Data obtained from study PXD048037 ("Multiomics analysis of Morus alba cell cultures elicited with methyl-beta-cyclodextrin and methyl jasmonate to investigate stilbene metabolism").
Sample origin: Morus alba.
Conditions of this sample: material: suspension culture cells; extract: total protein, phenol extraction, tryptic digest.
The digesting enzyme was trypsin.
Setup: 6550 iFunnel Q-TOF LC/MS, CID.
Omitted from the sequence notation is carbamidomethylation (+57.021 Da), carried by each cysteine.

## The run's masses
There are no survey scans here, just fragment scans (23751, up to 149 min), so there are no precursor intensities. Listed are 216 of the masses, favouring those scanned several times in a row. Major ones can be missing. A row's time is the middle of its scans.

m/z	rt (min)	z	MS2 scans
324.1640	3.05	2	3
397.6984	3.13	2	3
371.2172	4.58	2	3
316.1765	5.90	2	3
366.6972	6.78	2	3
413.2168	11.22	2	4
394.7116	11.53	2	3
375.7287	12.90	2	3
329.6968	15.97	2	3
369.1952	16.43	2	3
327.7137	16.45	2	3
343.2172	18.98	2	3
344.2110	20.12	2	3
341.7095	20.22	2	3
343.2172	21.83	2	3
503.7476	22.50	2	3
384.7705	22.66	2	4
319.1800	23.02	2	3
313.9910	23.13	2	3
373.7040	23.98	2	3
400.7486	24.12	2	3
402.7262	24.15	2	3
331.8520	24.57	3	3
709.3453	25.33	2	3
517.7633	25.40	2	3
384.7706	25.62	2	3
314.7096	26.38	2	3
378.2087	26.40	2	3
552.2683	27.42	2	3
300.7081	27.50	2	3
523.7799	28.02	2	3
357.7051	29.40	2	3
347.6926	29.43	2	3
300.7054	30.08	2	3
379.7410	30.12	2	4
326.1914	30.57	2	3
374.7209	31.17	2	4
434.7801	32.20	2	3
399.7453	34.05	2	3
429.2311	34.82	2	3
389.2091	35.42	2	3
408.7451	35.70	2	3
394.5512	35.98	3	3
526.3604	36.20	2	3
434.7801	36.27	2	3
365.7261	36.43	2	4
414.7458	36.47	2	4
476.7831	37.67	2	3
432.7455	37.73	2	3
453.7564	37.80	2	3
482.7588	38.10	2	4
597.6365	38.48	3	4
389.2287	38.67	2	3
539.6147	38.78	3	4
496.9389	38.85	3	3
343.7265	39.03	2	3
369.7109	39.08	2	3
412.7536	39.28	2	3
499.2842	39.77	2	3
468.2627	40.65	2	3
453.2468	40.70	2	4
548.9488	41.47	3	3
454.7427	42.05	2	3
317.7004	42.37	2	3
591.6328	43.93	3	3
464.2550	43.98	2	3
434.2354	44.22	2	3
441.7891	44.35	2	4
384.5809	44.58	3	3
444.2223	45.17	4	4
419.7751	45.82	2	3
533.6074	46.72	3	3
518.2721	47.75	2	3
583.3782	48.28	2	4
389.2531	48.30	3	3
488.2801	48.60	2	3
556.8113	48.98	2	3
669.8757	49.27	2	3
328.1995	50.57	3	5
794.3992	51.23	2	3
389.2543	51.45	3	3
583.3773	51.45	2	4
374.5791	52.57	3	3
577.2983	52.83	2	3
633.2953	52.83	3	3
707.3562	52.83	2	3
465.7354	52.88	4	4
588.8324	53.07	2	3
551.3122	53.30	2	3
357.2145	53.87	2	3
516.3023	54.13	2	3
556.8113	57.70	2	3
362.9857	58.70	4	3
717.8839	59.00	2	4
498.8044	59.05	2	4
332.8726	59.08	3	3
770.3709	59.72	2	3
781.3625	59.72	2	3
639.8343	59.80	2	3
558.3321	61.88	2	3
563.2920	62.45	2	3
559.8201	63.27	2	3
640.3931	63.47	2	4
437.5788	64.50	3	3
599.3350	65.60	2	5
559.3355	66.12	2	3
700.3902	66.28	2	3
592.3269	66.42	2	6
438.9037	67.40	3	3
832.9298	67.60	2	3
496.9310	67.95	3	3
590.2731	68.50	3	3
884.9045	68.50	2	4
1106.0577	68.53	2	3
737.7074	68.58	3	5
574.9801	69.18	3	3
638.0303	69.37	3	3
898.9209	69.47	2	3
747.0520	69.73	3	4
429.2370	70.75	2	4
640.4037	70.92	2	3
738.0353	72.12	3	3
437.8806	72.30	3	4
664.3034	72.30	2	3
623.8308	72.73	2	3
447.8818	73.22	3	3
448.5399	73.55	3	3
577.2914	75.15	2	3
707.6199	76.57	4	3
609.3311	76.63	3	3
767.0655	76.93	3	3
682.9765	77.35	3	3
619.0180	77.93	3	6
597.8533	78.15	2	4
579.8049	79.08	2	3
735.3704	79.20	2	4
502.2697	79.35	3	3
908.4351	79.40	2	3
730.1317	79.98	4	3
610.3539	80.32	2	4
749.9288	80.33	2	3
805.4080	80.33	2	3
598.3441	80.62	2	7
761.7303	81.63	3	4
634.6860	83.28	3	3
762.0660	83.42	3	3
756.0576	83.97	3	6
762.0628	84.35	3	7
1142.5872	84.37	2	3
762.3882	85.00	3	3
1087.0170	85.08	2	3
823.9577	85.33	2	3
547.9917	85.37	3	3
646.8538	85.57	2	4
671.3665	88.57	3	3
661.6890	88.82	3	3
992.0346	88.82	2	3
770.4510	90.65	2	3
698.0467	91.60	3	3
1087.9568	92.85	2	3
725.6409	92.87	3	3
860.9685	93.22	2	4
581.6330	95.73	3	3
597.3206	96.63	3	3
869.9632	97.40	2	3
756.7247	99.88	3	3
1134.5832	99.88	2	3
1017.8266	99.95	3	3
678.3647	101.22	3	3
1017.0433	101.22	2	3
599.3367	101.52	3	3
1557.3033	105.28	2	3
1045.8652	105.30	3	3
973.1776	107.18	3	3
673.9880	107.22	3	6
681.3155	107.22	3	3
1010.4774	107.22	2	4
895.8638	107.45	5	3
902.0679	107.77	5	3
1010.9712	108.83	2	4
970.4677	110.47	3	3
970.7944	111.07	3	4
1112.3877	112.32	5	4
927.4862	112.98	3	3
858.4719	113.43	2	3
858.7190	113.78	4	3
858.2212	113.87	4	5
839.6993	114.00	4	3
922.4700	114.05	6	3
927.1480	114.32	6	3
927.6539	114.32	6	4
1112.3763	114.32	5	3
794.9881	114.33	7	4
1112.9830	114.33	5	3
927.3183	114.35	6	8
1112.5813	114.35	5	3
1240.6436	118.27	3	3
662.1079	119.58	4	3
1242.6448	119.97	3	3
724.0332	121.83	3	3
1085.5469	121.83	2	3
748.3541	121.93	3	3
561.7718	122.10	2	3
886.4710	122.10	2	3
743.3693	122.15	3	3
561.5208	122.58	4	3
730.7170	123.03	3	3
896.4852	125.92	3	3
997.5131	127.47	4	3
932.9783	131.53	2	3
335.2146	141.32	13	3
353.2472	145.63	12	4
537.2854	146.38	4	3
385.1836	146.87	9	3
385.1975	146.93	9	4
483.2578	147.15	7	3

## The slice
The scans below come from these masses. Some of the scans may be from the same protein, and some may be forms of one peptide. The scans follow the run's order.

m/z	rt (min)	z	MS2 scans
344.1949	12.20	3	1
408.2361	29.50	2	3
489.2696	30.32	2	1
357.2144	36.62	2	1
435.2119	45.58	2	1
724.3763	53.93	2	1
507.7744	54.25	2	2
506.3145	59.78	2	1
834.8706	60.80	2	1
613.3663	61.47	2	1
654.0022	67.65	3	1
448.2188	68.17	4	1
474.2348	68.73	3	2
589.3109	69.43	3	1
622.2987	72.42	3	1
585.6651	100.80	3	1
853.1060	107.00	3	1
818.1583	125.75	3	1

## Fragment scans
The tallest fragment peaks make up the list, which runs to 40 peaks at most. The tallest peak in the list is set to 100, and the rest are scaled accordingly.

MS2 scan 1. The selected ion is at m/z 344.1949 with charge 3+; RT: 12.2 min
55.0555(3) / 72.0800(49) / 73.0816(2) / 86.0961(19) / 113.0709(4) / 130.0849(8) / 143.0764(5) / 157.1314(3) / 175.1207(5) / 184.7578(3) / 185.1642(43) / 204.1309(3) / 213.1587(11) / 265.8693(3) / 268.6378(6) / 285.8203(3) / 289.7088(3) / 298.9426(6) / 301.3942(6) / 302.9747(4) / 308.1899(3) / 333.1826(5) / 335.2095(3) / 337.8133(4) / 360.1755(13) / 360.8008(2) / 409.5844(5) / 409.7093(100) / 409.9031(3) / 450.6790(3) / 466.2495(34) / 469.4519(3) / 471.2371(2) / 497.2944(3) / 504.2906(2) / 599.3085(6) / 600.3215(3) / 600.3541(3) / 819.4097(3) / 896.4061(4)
Fragment ions: 175.1207 is y1 +R | 333.1826 is y3 +TG | 360.1755 is y6++ +DRD | 409.7093 is y7++ +V | 466.2495 is y8++ +I | 213.1587 is b2 +VI | 185.1642 is a2 | 72.0800 is immonium V | 86.0961 is immonium L/I
Best candidate: VIVDRDTGR
Confidence: 95%
Close rivals: none found
Protein: Glycine-rich RNA-binding protein 2 (L484_007114, W9RRE1, Morus notabilis)

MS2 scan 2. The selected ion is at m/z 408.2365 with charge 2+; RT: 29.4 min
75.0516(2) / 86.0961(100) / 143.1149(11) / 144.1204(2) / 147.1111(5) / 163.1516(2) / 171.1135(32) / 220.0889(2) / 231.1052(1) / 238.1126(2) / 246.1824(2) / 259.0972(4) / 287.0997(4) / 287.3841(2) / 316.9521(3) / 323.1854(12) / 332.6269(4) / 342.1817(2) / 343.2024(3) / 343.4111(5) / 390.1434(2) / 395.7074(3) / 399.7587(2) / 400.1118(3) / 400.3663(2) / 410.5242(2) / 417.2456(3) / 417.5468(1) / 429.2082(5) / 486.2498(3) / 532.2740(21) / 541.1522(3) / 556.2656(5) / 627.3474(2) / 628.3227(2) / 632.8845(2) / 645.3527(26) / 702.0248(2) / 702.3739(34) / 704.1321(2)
Fragment ions: 147.1111 is y1 +K | 246.1824 is y2 +V | 417.2456 is y4 +GN | 532.2740 is y5 +D | 645.3527 is y6 +I | 323.1854 is y6++ | 702.3739 is y7 +G | 171.1135 is b2 +LG | 343.2024 is y3-NH3 | 627.3474 is y6-H2O | 628.3227 is y6-NH3 | 287.0997 is internal DGN | 86.0961 is immonium L/I
Best candidate: LGIDGNVK
Confidence: 99%
Close rivals: none found
Protein: Epidermis-specific secreted glycoprotein EP1 (L484_018658, W9S9U6, Morus notabilis)

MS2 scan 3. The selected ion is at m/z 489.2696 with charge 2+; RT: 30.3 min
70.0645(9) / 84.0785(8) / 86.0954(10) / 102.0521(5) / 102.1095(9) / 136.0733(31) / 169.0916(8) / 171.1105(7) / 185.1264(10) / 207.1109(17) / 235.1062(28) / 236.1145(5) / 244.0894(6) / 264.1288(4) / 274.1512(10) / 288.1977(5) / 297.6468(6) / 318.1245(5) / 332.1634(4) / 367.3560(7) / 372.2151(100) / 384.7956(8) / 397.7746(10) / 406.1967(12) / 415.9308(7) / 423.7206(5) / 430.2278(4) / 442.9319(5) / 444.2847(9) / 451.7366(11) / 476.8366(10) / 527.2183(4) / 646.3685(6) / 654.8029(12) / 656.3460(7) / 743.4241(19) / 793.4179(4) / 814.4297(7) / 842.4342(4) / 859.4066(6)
Fragment ions: none made
Best candidate: unassigned

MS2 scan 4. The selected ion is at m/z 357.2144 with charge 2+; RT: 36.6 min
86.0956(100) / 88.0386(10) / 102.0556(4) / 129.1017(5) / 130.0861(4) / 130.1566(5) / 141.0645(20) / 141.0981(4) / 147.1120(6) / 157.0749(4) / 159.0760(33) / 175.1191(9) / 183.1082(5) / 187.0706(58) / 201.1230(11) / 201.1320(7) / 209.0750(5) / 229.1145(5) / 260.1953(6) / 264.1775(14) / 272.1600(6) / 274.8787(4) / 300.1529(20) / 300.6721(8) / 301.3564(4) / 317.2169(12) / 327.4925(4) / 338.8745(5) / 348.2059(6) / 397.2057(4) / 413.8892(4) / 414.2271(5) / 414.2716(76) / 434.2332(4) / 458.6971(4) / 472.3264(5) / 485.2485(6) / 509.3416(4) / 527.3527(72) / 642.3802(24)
Fragment ions: 147.1120 is y1 +K | 260.1953 is y2 +L | 317.2169 is y3 +G | 414.2716 is y4 +P | 527.3527 is y5 +L | 264.1775 is y5++ | 642.3802 is y6 +D | 187.0706 is b2 +AD | 300.1529 is b3 +L | 397.2057 is b4 +P | 129.1017 is y1-H2O | 130.0861 is y1-NH3 | 159.0760 is a2 | 272.1600 is a3 | 348.2059 is precursor-H2O++ | 86.0956 is immonium L/I | 88.0386 is immonium D
Best candidate: ADLPGLK
Confidence: 99%
Close rivals: none found
Protein: SHSP domain-containing protein (L484_006026, W9QE87, Morus notabilis)

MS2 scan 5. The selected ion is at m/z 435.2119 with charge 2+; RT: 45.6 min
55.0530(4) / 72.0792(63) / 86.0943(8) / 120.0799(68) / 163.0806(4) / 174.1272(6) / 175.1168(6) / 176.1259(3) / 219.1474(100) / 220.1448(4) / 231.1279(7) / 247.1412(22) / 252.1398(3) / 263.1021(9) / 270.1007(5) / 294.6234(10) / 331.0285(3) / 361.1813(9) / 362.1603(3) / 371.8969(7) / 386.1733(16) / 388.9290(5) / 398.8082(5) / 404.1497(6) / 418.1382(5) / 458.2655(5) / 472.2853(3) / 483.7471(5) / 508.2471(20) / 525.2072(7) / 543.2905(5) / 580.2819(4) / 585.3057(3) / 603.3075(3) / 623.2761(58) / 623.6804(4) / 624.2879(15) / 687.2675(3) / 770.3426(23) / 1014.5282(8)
Fragment ions: 175.1168 is y1 +R | 361.1813 is y3 +AD | 508.2471 is y4 +F | 623.2761 is y5 +D | 770.3426 is y6 +F | 247.1412 is b2 +VF | 580.2819 is b5 +DFA | 219.1474 is a2 | 263.1021 is internal FD | 72.0792 is immonium V | 120.0799 is immonium F
Best candidate: VFDFADR
Confidence: 99%
Close rivals: none found
Protein: Endoglucanase (L484_015352, W9RC29, Morus notabilis)

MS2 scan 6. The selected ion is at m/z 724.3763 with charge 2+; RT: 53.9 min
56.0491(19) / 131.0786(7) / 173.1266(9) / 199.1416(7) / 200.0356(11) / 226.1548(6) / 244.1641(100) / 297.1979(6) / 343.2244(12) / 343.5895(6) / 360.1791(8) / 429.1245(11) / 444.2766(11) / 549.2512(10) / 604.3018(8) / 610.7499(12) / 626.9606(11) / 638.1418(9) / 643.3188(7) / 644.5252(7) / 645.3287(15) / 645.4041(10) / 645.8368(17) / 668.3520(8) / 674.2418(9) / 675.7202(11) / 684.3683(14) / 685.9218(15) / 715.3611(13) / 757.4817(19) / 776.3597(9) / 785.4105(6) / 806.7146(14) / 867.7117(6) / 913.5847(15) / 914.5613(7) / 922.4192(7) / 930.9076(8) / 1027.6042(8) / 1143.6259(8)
Fragment ions: 244.1641 is y2 +PK | 444.2766 is y4 +TV | 757.4817 is y7 +LTV | 913.5847 is y9 +GV | 1027.6042 is y10 +N | 645.3287 is y12++ +M[Oxidation]D | 226.1548 is y2-H2O | 674.2418 is b7-NH3 | 131.0786 is a2 | 715.3611 is precursor-H2O++
Best candidate: ASM[Oxidation]DNGVLTVTVPK
Confidence: 90%
Close rivals: none found
Protein: SHSP domain-containing protein (L484_006026, W9QE87, Morus notabilis)

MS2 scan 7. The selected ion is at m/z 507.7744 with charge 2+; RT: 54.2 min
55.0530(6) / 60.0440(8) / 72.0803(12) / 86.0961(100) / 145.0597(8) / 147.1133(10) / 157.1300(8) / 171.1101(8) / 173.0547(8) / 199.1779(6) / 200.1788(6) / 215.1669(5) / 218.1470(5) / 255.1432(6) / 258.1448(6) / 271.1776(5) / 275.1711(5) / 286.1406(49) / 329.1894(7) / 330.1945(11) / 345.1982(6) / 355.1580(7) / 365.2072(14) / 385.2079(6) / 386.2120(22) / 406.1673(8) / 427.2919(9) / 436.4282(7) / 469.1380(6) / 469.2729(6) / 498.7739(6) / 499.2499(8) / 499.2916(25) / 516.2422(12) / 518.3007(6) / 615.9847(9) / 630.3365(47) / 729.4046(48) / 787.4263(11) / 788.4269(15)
Fragment ions: 329.1894 is y3 +GPR | 386.2120 is y4 +G | 499.2916 is y5 +L | 630.3365 is y6 +M | 729.4046 is y7 +V | 365.2072 is y7++ | 173.0547 is b2 +DG | 286.1406 is b3 +I | 385.2079 is b4 +V | 516.2422 is b5 +M | 255.1432 is y2-NH3 | 145.0597 is a2 | 258.1448 is a3 | 498.7739 is precursor-H2O++ | 499.2499 is precursor-NH3++ | 171.1101 is internal GI | 72.0803 is immonium V | 86.0961 is immonium L/I
Best candidate: DGIVMLGGPR
Confidence: 99%
Close rivals: none found
Protein: Peroxidase (L484_024421, W9SLL6, Morus notabilis)

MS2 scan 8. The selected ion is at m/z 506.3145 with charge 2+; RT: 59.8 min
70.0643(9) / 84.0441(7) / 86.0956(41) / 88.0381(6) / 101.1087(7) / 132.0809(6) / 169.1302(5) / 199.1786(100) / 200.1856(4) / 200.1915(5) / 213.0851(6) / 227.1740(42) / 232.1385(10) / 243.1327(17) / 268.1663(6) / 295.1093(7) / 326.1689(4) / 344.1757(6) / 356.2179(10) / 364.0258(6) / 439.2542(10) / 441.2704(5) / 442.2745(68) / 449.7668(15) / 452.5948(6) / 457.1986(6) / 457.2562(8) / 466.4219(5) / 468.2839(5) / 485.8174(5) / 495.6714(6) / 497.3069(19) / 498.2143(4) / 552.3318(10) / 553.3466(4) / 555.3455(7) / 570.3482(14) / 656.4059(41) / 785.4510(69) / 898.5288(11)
Fragment ions: 232.1385 is y2 +GR | 442.2745 is y4 +PL | 656.4059 is y6 +TI | 785.4510 is y7 +E | 898.5288 is y8 +L | 449.7668 is y8++ | 227.1740 is b2 +IL | 356.2179 is b3 +E | 570.3482 is b5 +TI | 439.2542 is b4-H2O | 552.3318 is b5-H2O | 199.1786 is a2 | 497.3069 is precursor-H2O++ | 243.1327 is internal LE | 268.1663 is internal PLG | 70.0643 is immonium P | 84.0441 is immonium E-H2O | 86.0956 is immonium L/I
Best candidate: ILETIPLGR
Confidence: 99%
Close rivals: none found
Protein: 3-oxoacyl-[acyl-carrier-protein] reductase (L484_006908, W9RYU2, Morus notabilis)

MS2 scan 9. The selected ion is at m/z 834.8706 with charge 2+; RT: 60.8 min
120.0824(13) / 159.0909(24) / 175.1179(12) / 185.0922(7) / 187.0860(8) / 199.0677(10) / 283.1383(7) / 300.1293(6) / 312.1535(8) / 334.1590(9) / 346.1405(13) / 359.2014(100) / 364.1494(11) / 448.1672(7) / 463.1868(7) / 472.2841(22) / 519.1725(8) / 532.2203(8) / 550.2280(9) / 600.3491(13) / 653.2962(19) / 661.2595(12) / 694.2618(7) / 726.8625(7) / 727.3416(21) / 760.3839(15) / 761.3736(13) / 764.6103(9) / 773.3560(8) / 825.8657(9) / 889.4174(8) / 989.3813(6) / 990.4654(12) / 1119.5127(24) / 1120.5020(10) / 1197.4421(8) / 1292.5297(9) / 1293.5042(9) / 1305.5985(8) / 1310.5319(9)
Fragment ions: 175.1179 is y1 +R | 359.2014 is y3 +PS | 472.2841 is y4 +L | 600.3491 is y5 +Q | 760.3839 is y6 +C | 889.4174 is y7 +E | 990.4654 is y8 +T | 1119.5127 is y9 +E | 1305.5985 is y10 +W | 653.2962 is y10++ | 364.1494 is b3 +ESF | 550.2280 is b4 +W | 1197.4421 is b9 | 1310.5319 is b10 +L | 199.0677 is b2-H2O | 346.1405 is b3-H2O | 532.2203 is b4-H2O | 661.2595 is b5-H2O | 1292.5297 is b10-H2O | 1293.5042 is b10-NH3 | 825.8657 is precursor-H2O++ | 185.0922 is internal PS | 120.0824 is immonium F | 159.0909 is immonium W
Best candidate: ESFWETECQLPSR
Confidence: 99%
Close rivals: none found
Protein: Epidermis-specific secreted glycoprotein EP1 (L484_018658, W9S9U6, Morus notabilis)

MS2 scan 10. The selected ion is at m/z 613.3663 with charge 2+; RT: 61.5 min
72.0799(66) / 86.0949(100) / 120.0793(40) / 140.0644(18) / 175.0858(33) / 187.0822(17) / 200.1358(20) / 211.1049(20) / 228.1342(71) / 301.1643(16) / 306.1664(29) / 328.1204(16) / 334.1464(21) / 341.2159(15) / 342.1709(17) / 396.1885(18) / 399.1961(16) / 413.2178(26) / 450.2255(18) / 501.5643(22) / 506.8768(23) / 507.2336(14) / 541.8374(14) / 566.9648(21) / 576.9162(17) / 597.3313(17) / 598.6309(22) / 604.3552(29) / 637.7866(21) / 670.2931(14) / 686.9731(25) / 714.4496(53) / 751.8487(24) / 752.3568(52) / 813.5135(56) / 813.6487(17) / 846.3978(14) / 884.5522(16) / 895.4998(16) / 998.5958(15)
Fragment ions: 714.4496 is y7 | 813.5135 is y8 +V | 884.5522 is y9 +A | 998.5958 is y10 +N | 228.1342 is b2 +IN | 342.1709 is b3 +N | 413.2178 is b4 +A | 895.4998 is b9 | 211.1049 is b2-NH3 | 396.1885 is b4-NH3 | 200.1358 is a2 | 604.3552 is precursor-H2O++ | 399.1961 is internal NNAV | 72.0799 is immonium V | 86.0949 is immonium L/I
Best candidate: INNAVAQALLAK
Confidence: 90%
Close rivals: none found
Protein: Tryptophan synthase (L484_017799, W9RBZ6, Morus notabilis)

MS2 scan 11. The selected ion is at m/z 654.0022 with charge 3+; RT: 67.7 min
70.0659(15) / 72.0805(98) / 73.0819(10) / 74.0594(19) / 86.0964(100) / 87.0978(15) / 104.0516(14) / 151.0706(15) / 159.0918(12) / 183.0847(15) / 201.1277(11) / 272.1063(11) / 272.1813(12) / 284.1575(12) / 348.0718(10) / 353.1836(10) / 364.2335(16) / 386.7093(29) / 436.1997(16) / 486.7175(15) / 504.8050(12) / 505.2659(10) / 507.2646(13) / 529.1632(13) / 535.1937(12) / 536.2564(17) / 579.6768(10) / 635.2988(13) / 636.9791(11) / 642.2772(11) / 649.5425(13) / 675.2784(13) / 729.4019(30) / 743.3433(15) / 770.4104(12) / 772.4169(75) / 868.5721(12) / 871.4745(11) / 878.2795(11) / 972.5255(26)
Fragment ions: 772.4169 is y6 | 386.7093 is y6++ | 871.4745 is y7 +V | 972.5255 is y8 +T | 675.2784 is b7 | 272.1063 is b3-H2O | 70.0659 is immonium P | 72.0805 is immonium V | 74.0594 is immonium T | 86.0964 is immonium L/I | 104.0516 is immonium M
Best candidate: ASMDNGVLTVTVPKEEVK[Carbamyl]
Confidence: 30%
Close rivals: ASMDNGVLTVTVPK[Carbamyl]EEVK [10%]; something unlisted [60%]
Positional isomers that this scan does not fully resolve.
Protein: SHSP domain-containing protein (L484_006026, W9QE87, Morus notabilis), if the peptide is right

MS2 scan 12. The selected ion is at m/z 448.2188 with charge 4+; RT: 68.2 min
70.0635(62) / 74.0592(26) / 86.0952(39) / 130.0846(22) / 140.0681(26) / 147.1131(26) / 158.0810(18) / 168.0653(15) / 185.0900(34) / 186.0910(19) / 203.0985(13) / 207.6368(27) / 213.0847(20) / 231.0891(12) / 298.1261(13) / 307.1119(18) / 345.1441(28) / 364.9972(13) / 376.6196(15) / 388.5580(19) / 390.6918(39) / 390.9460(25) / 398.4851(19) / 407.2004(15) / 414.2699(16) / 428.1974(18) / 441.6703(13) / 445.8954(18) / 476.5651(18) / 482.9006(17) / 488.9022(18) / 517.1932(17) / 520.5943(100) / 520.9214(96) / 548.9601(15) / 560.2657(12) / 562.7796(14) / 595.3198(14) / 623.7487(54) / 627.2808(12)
Fragment ions: none made
Best candidate: unknown

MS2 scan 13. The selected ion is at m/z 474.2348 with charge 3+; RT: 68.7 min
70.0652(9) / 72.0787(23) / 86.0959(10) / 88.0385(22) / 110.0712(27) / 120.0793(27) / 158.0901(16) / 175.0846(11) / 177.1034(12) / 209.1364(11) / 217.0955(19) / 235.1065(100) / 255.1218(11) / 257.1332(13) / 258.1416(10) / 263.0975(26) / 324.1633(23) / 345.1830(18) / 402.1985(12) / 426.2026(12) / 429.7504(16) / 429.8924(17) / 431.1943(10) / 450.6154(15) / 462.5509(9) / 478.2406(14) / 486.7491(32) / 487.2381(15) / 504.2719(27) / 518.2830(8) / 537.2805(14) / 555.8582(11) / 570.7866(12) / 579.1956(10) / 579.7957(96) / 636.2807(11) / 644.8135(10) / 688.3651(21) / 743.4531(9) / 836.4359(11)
Fragment ions: 504.2719 is y4 | 688.3651 is y6 +PS | 486.7491 is y8++ +HF | 579.7957 is y10++ +SV | 263.0975 is b2 +DF | 158.0901 is y1-NH3 | 478.2406 is y8-NH3++ | 570.7866 is y10-H2O++ | 644.8135 is y11-NH3++ | 431.1943 is b4-H2O | 88.0385 is a1 | 235.1065 is a2 | 324.1633 is internal SVH | 70.0652 is immonium P | 72.0787 is immonium V | 86.0959 is immonium L/I | 110.0712 is immonium H | 120.0793 is immonium F
Best candidate: DFSVHFPSELSR
Confidence: 90%
Close rivals: none found
Protein: SHSP domain-containing protein (L484_006026, W9QE87, Morus notabilis)

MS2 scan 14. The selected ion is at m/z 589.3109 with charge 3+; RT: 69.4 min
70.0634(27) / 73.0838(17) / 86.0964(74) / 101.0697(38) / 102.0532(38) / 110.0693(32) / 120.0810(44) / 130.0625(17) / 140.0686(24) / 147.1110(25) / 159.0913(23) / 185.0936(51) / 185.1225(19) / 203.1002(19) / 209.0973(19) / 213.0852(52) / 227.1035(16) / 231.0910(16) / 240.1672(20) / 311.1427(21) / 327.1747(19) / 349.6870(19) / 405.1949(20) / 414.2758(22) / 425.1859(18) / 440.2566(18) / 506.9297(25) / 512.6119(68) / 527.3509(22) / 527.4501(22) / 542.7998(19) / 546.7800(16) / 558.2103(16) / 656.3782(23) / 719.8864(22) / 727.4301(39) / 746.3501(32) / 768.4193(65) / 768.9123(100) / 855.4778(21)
Fragment ions: none made
Best candidate: no peptide assigned

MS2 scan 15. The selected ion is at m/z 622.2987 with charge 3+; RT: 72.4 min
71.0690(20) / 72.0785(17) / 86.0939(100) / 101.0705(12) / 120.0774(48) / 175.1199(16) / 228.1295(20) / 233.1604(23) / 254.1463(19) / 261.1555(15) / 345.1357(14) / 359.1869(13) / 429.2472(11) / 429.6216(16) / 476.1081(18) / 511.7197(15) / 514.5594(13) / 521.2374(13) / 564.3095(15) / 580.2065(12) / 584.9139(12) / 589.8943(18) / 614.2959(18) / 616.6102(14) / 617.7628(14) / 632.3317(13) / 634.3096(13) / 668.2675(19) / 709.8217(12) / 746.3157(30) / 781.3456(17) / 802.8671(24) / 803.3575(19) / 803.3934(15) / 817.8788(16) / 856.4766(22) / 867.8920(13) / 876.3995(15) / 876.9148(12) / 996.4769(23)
Fragment ions: 175.1199 is y1 +R | 632.3317 is y5 | 746.3157 is y13++ | 802.8671 is y14++ +I | 876.3995 is y15++ +F | 261.1555 is b2 +LF | 867.8920 is y15-NH3++ | 233.1604 is a2 | 616.6102 is precursor-NH3+++ | 345.1357 is internal EQS | 86.0939 is immonium L/I | 101.0705 is immonium Q | 120.0774 is immonium F
Best candidate: LFIGGISYQTDEQSLR with a potassium ion in place of a proton (+37.956 Da) (unlocalised)
Confidence: 40%
Close rivals: something unlisted [60%]
Protein: Glycine-rich RNA-binding protein 2 (L484_007114, W9RRE1, Morus notabilis), if the peptide is right

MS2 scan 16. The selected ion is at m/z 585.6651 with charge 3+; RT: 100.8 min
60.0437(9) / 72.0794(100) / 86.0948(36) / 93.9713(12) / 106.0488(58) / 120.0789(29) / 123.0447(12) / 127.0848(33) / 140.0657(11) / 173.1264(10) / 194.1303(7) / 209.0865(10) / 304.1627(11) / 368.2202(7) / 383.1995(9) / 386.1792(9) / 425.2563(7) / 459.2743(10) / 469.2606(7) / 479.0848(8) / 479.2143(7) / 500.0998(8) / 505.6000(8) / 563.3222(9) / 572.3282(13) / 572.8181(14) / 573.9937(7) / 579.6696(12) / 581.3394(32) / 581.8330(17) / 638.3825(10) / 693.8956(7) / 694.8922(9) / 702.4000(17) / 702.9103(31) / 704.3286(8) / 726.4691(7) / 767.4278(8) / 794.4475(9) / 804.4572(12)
Fragment ions: 106.0488 is y1 +S | 563.3222 is b6 | 581.3394 is b12++ | 702.4000 is b14++ +IE | 572.3282 is b12-H2O++ | 572.8181 is b12-NH3++ | 693.8956 is b14-NH3++ | 767.4278 is b15-NH3++ | 579.6696 is precursor-H2O+++ | 60.0437 is immonium S | 72.0794 is immonium V | 86.0948 is immonium L/I | 120.0789 is immonium F
Best candidate: VGIGHVSIGGLK[Carbamyl]IEFVS
Confidence: 30%
Close rivals: something unlisted [70%]
Protein: Polyphenol oxidase (L484_012131, W9RDC2, Morus notabilis), if the peptide is right

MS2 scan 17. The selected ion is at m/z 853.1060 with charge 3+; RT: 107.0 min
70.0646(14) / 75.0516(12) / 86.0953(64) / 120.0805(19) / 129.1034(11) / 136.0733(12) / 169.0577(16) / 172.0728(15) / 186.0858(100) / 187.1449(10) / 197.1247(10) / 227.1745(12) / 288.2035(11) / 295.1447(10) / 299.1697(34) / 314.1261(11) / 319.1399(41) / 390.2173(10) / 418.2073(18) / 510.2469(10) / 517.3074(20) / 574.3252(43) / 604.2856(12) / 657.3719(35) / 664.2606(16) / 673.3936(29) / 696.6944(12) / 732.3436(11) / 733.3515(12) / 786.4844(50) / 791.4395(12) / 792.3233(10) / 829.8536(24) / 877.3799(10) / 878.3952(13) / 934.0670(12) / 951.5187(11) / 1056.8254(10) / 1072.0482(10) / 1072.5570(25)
Fragment ions: 288.2035 is y2 +LR | 517.3074 is y4 +QT | 574.3252 is y5 +G | 673.3936 is y6 +V | 786.4844 is y7 +L | 657.3719 is y12++ | 172.0728 is b2 +GN | 319.1399 is b3 +F | 418.2073 is b4 +V | 604.2856 is b5 +W | 732.3436 is b6 +Q | 186.0858 is internal GQ | 227.1745 is internal LL | 70.0646 is immonium P | 86.0953 is immonium L/I | 120.0805 is immonium F | 136.0733 is immonium Y
Best candidate: GNFVWQSFDYPTDTLLVGQTLR
Confidence: 90%
Close rivals: none found
Protein: a variant or close relative of Epidermis-specific secreted glycoprotein EP1 (L484_018658, W9S9U6, Morus notabilis)

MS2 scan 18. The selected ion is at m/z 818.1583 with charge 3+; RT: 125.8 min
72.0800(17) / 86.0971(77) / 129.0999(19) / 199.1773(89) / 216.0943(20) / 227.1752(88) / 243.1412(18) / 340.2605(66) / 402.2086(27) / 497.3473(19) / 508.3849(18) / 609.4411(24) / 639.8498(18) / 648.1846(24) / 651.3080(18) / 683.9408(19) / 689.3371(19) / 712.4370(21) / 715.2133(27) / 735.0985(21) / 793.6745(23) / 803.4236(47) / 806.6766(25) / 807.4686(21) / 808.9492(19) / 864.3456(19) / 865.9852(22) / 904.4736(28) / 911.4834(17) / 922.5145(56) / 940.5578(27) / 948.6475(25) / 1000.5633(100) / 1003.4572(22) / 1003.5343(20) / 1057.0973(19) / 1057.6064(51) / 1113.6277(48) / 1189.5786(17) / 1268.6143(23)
Fragment ions: 803.4236 is y7 | 904.4736 is y8 +T | 1003.5343 is y9 +V | 639.8498 is y11++ +QF | 808.9492 is y14++ +KPL | 865.9852 is y15++ +N | 922.5145 is y16++ +I | 1000.5633 is y18++ +GV | 1057.0973 is y19++ +L | 1113.6277 is y20++ +L | 227.1752 is b2 +LI | 340.2605 is b3 +L | 609.4411 is b6 +LGV | 689.3371 is y6-NH3 | 199.1773 is a2 | 72.0800 is immonium V | 86.0971 is immonium L/I
Best candidate: LILLGVINKPLQFVTPMVMLGR
Confidence: 90%
Close rivals: none found
Protein: Cinnamyl alcohol dehydrogenase (CAD1, A0A679C7U4, Morus alba)

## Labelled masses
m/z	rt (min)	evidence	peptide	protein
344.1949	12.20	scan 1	VIVDRDTGR	Glycine-rich RNA-binding protein 2 (W9RRE1)
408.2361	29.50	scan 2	LGIDGNVK	Epidermis-specific secreted glycoprotein EP1 (W9S9U6)
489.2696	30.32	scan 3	unknown	-
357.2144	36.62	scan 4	ADLPGLK	SHSP domain-containing protein (W9QE87)
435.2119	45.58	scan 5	VFDFADR	Endoglucanase (W9RC29)
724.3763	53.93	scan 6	ASM[Oxidation]DNGVLTVTVPK	SHSP domain-containing protein (W9QE87)
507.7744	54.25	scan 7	DGIVMLGGPR	Peroxidase (W9SLL6)
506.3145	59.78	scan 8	ILETIPLGR	3-oxoacyl-[acyl-carrier-protein] reductase (W9RYU2)
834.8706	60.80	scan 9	ESFWETECQLPSR	Epidermis-specific secreted glycoprotein EP1 (W9S9U6)
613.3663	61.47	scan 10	INNAVAQALLAK	Tryptophan synthase (W9RBZ6)
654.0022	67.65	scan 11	ASMDNGVLTVTVPKEEVK[Carbamyl] (only a guess)	SHSP domain-containing protein (W9QE87), if the peptide is right
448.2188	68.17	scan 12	unknown	-
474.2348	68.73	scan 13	DFSVHFPSELSR	SHSP domain-containing protein (W9QE87)
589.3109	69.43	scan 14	unknown	-
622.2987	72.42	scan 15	LFIGGISYQTDEQSLR, carrying a potassium ion in place of a proton (+37.956 Da) at an undetermined site (only a guess)	Glycine-rich RNA-binding protein 2 (W9RRE1), if the peptide is right
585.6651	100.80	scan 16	VGIGHVSIGGLK[Carbamyl]IEFVS (only a guess)	Polyphenol oxidase (W9RDC2), if the peptide is right
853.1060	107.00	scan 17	GNFVWQSFDYPTDTLLVGQTLR	a variant or close relative of Epidermis-specific secreted glycoprotein EP1 (W9S9U6)
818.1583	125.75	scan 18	LILLGVINKPLQFVTPMVMLGR	CAD1

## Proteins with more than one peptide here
- Scans 2, 9 and 17: 3 peptides of Epidermis-specific secreted glycoprotein EP1 (L484_018658, W9S9U6, Morus notabilis) or of its close relatives.
- Scans 4, 6 and 13: 3 peptides of SHSP domain-containing protein (L484_006026, W9QE87, Morus notabilis). These scans cover residues 30-41, 64-70 and 128-141 of its 156 residues. Scan 11 may belong here too.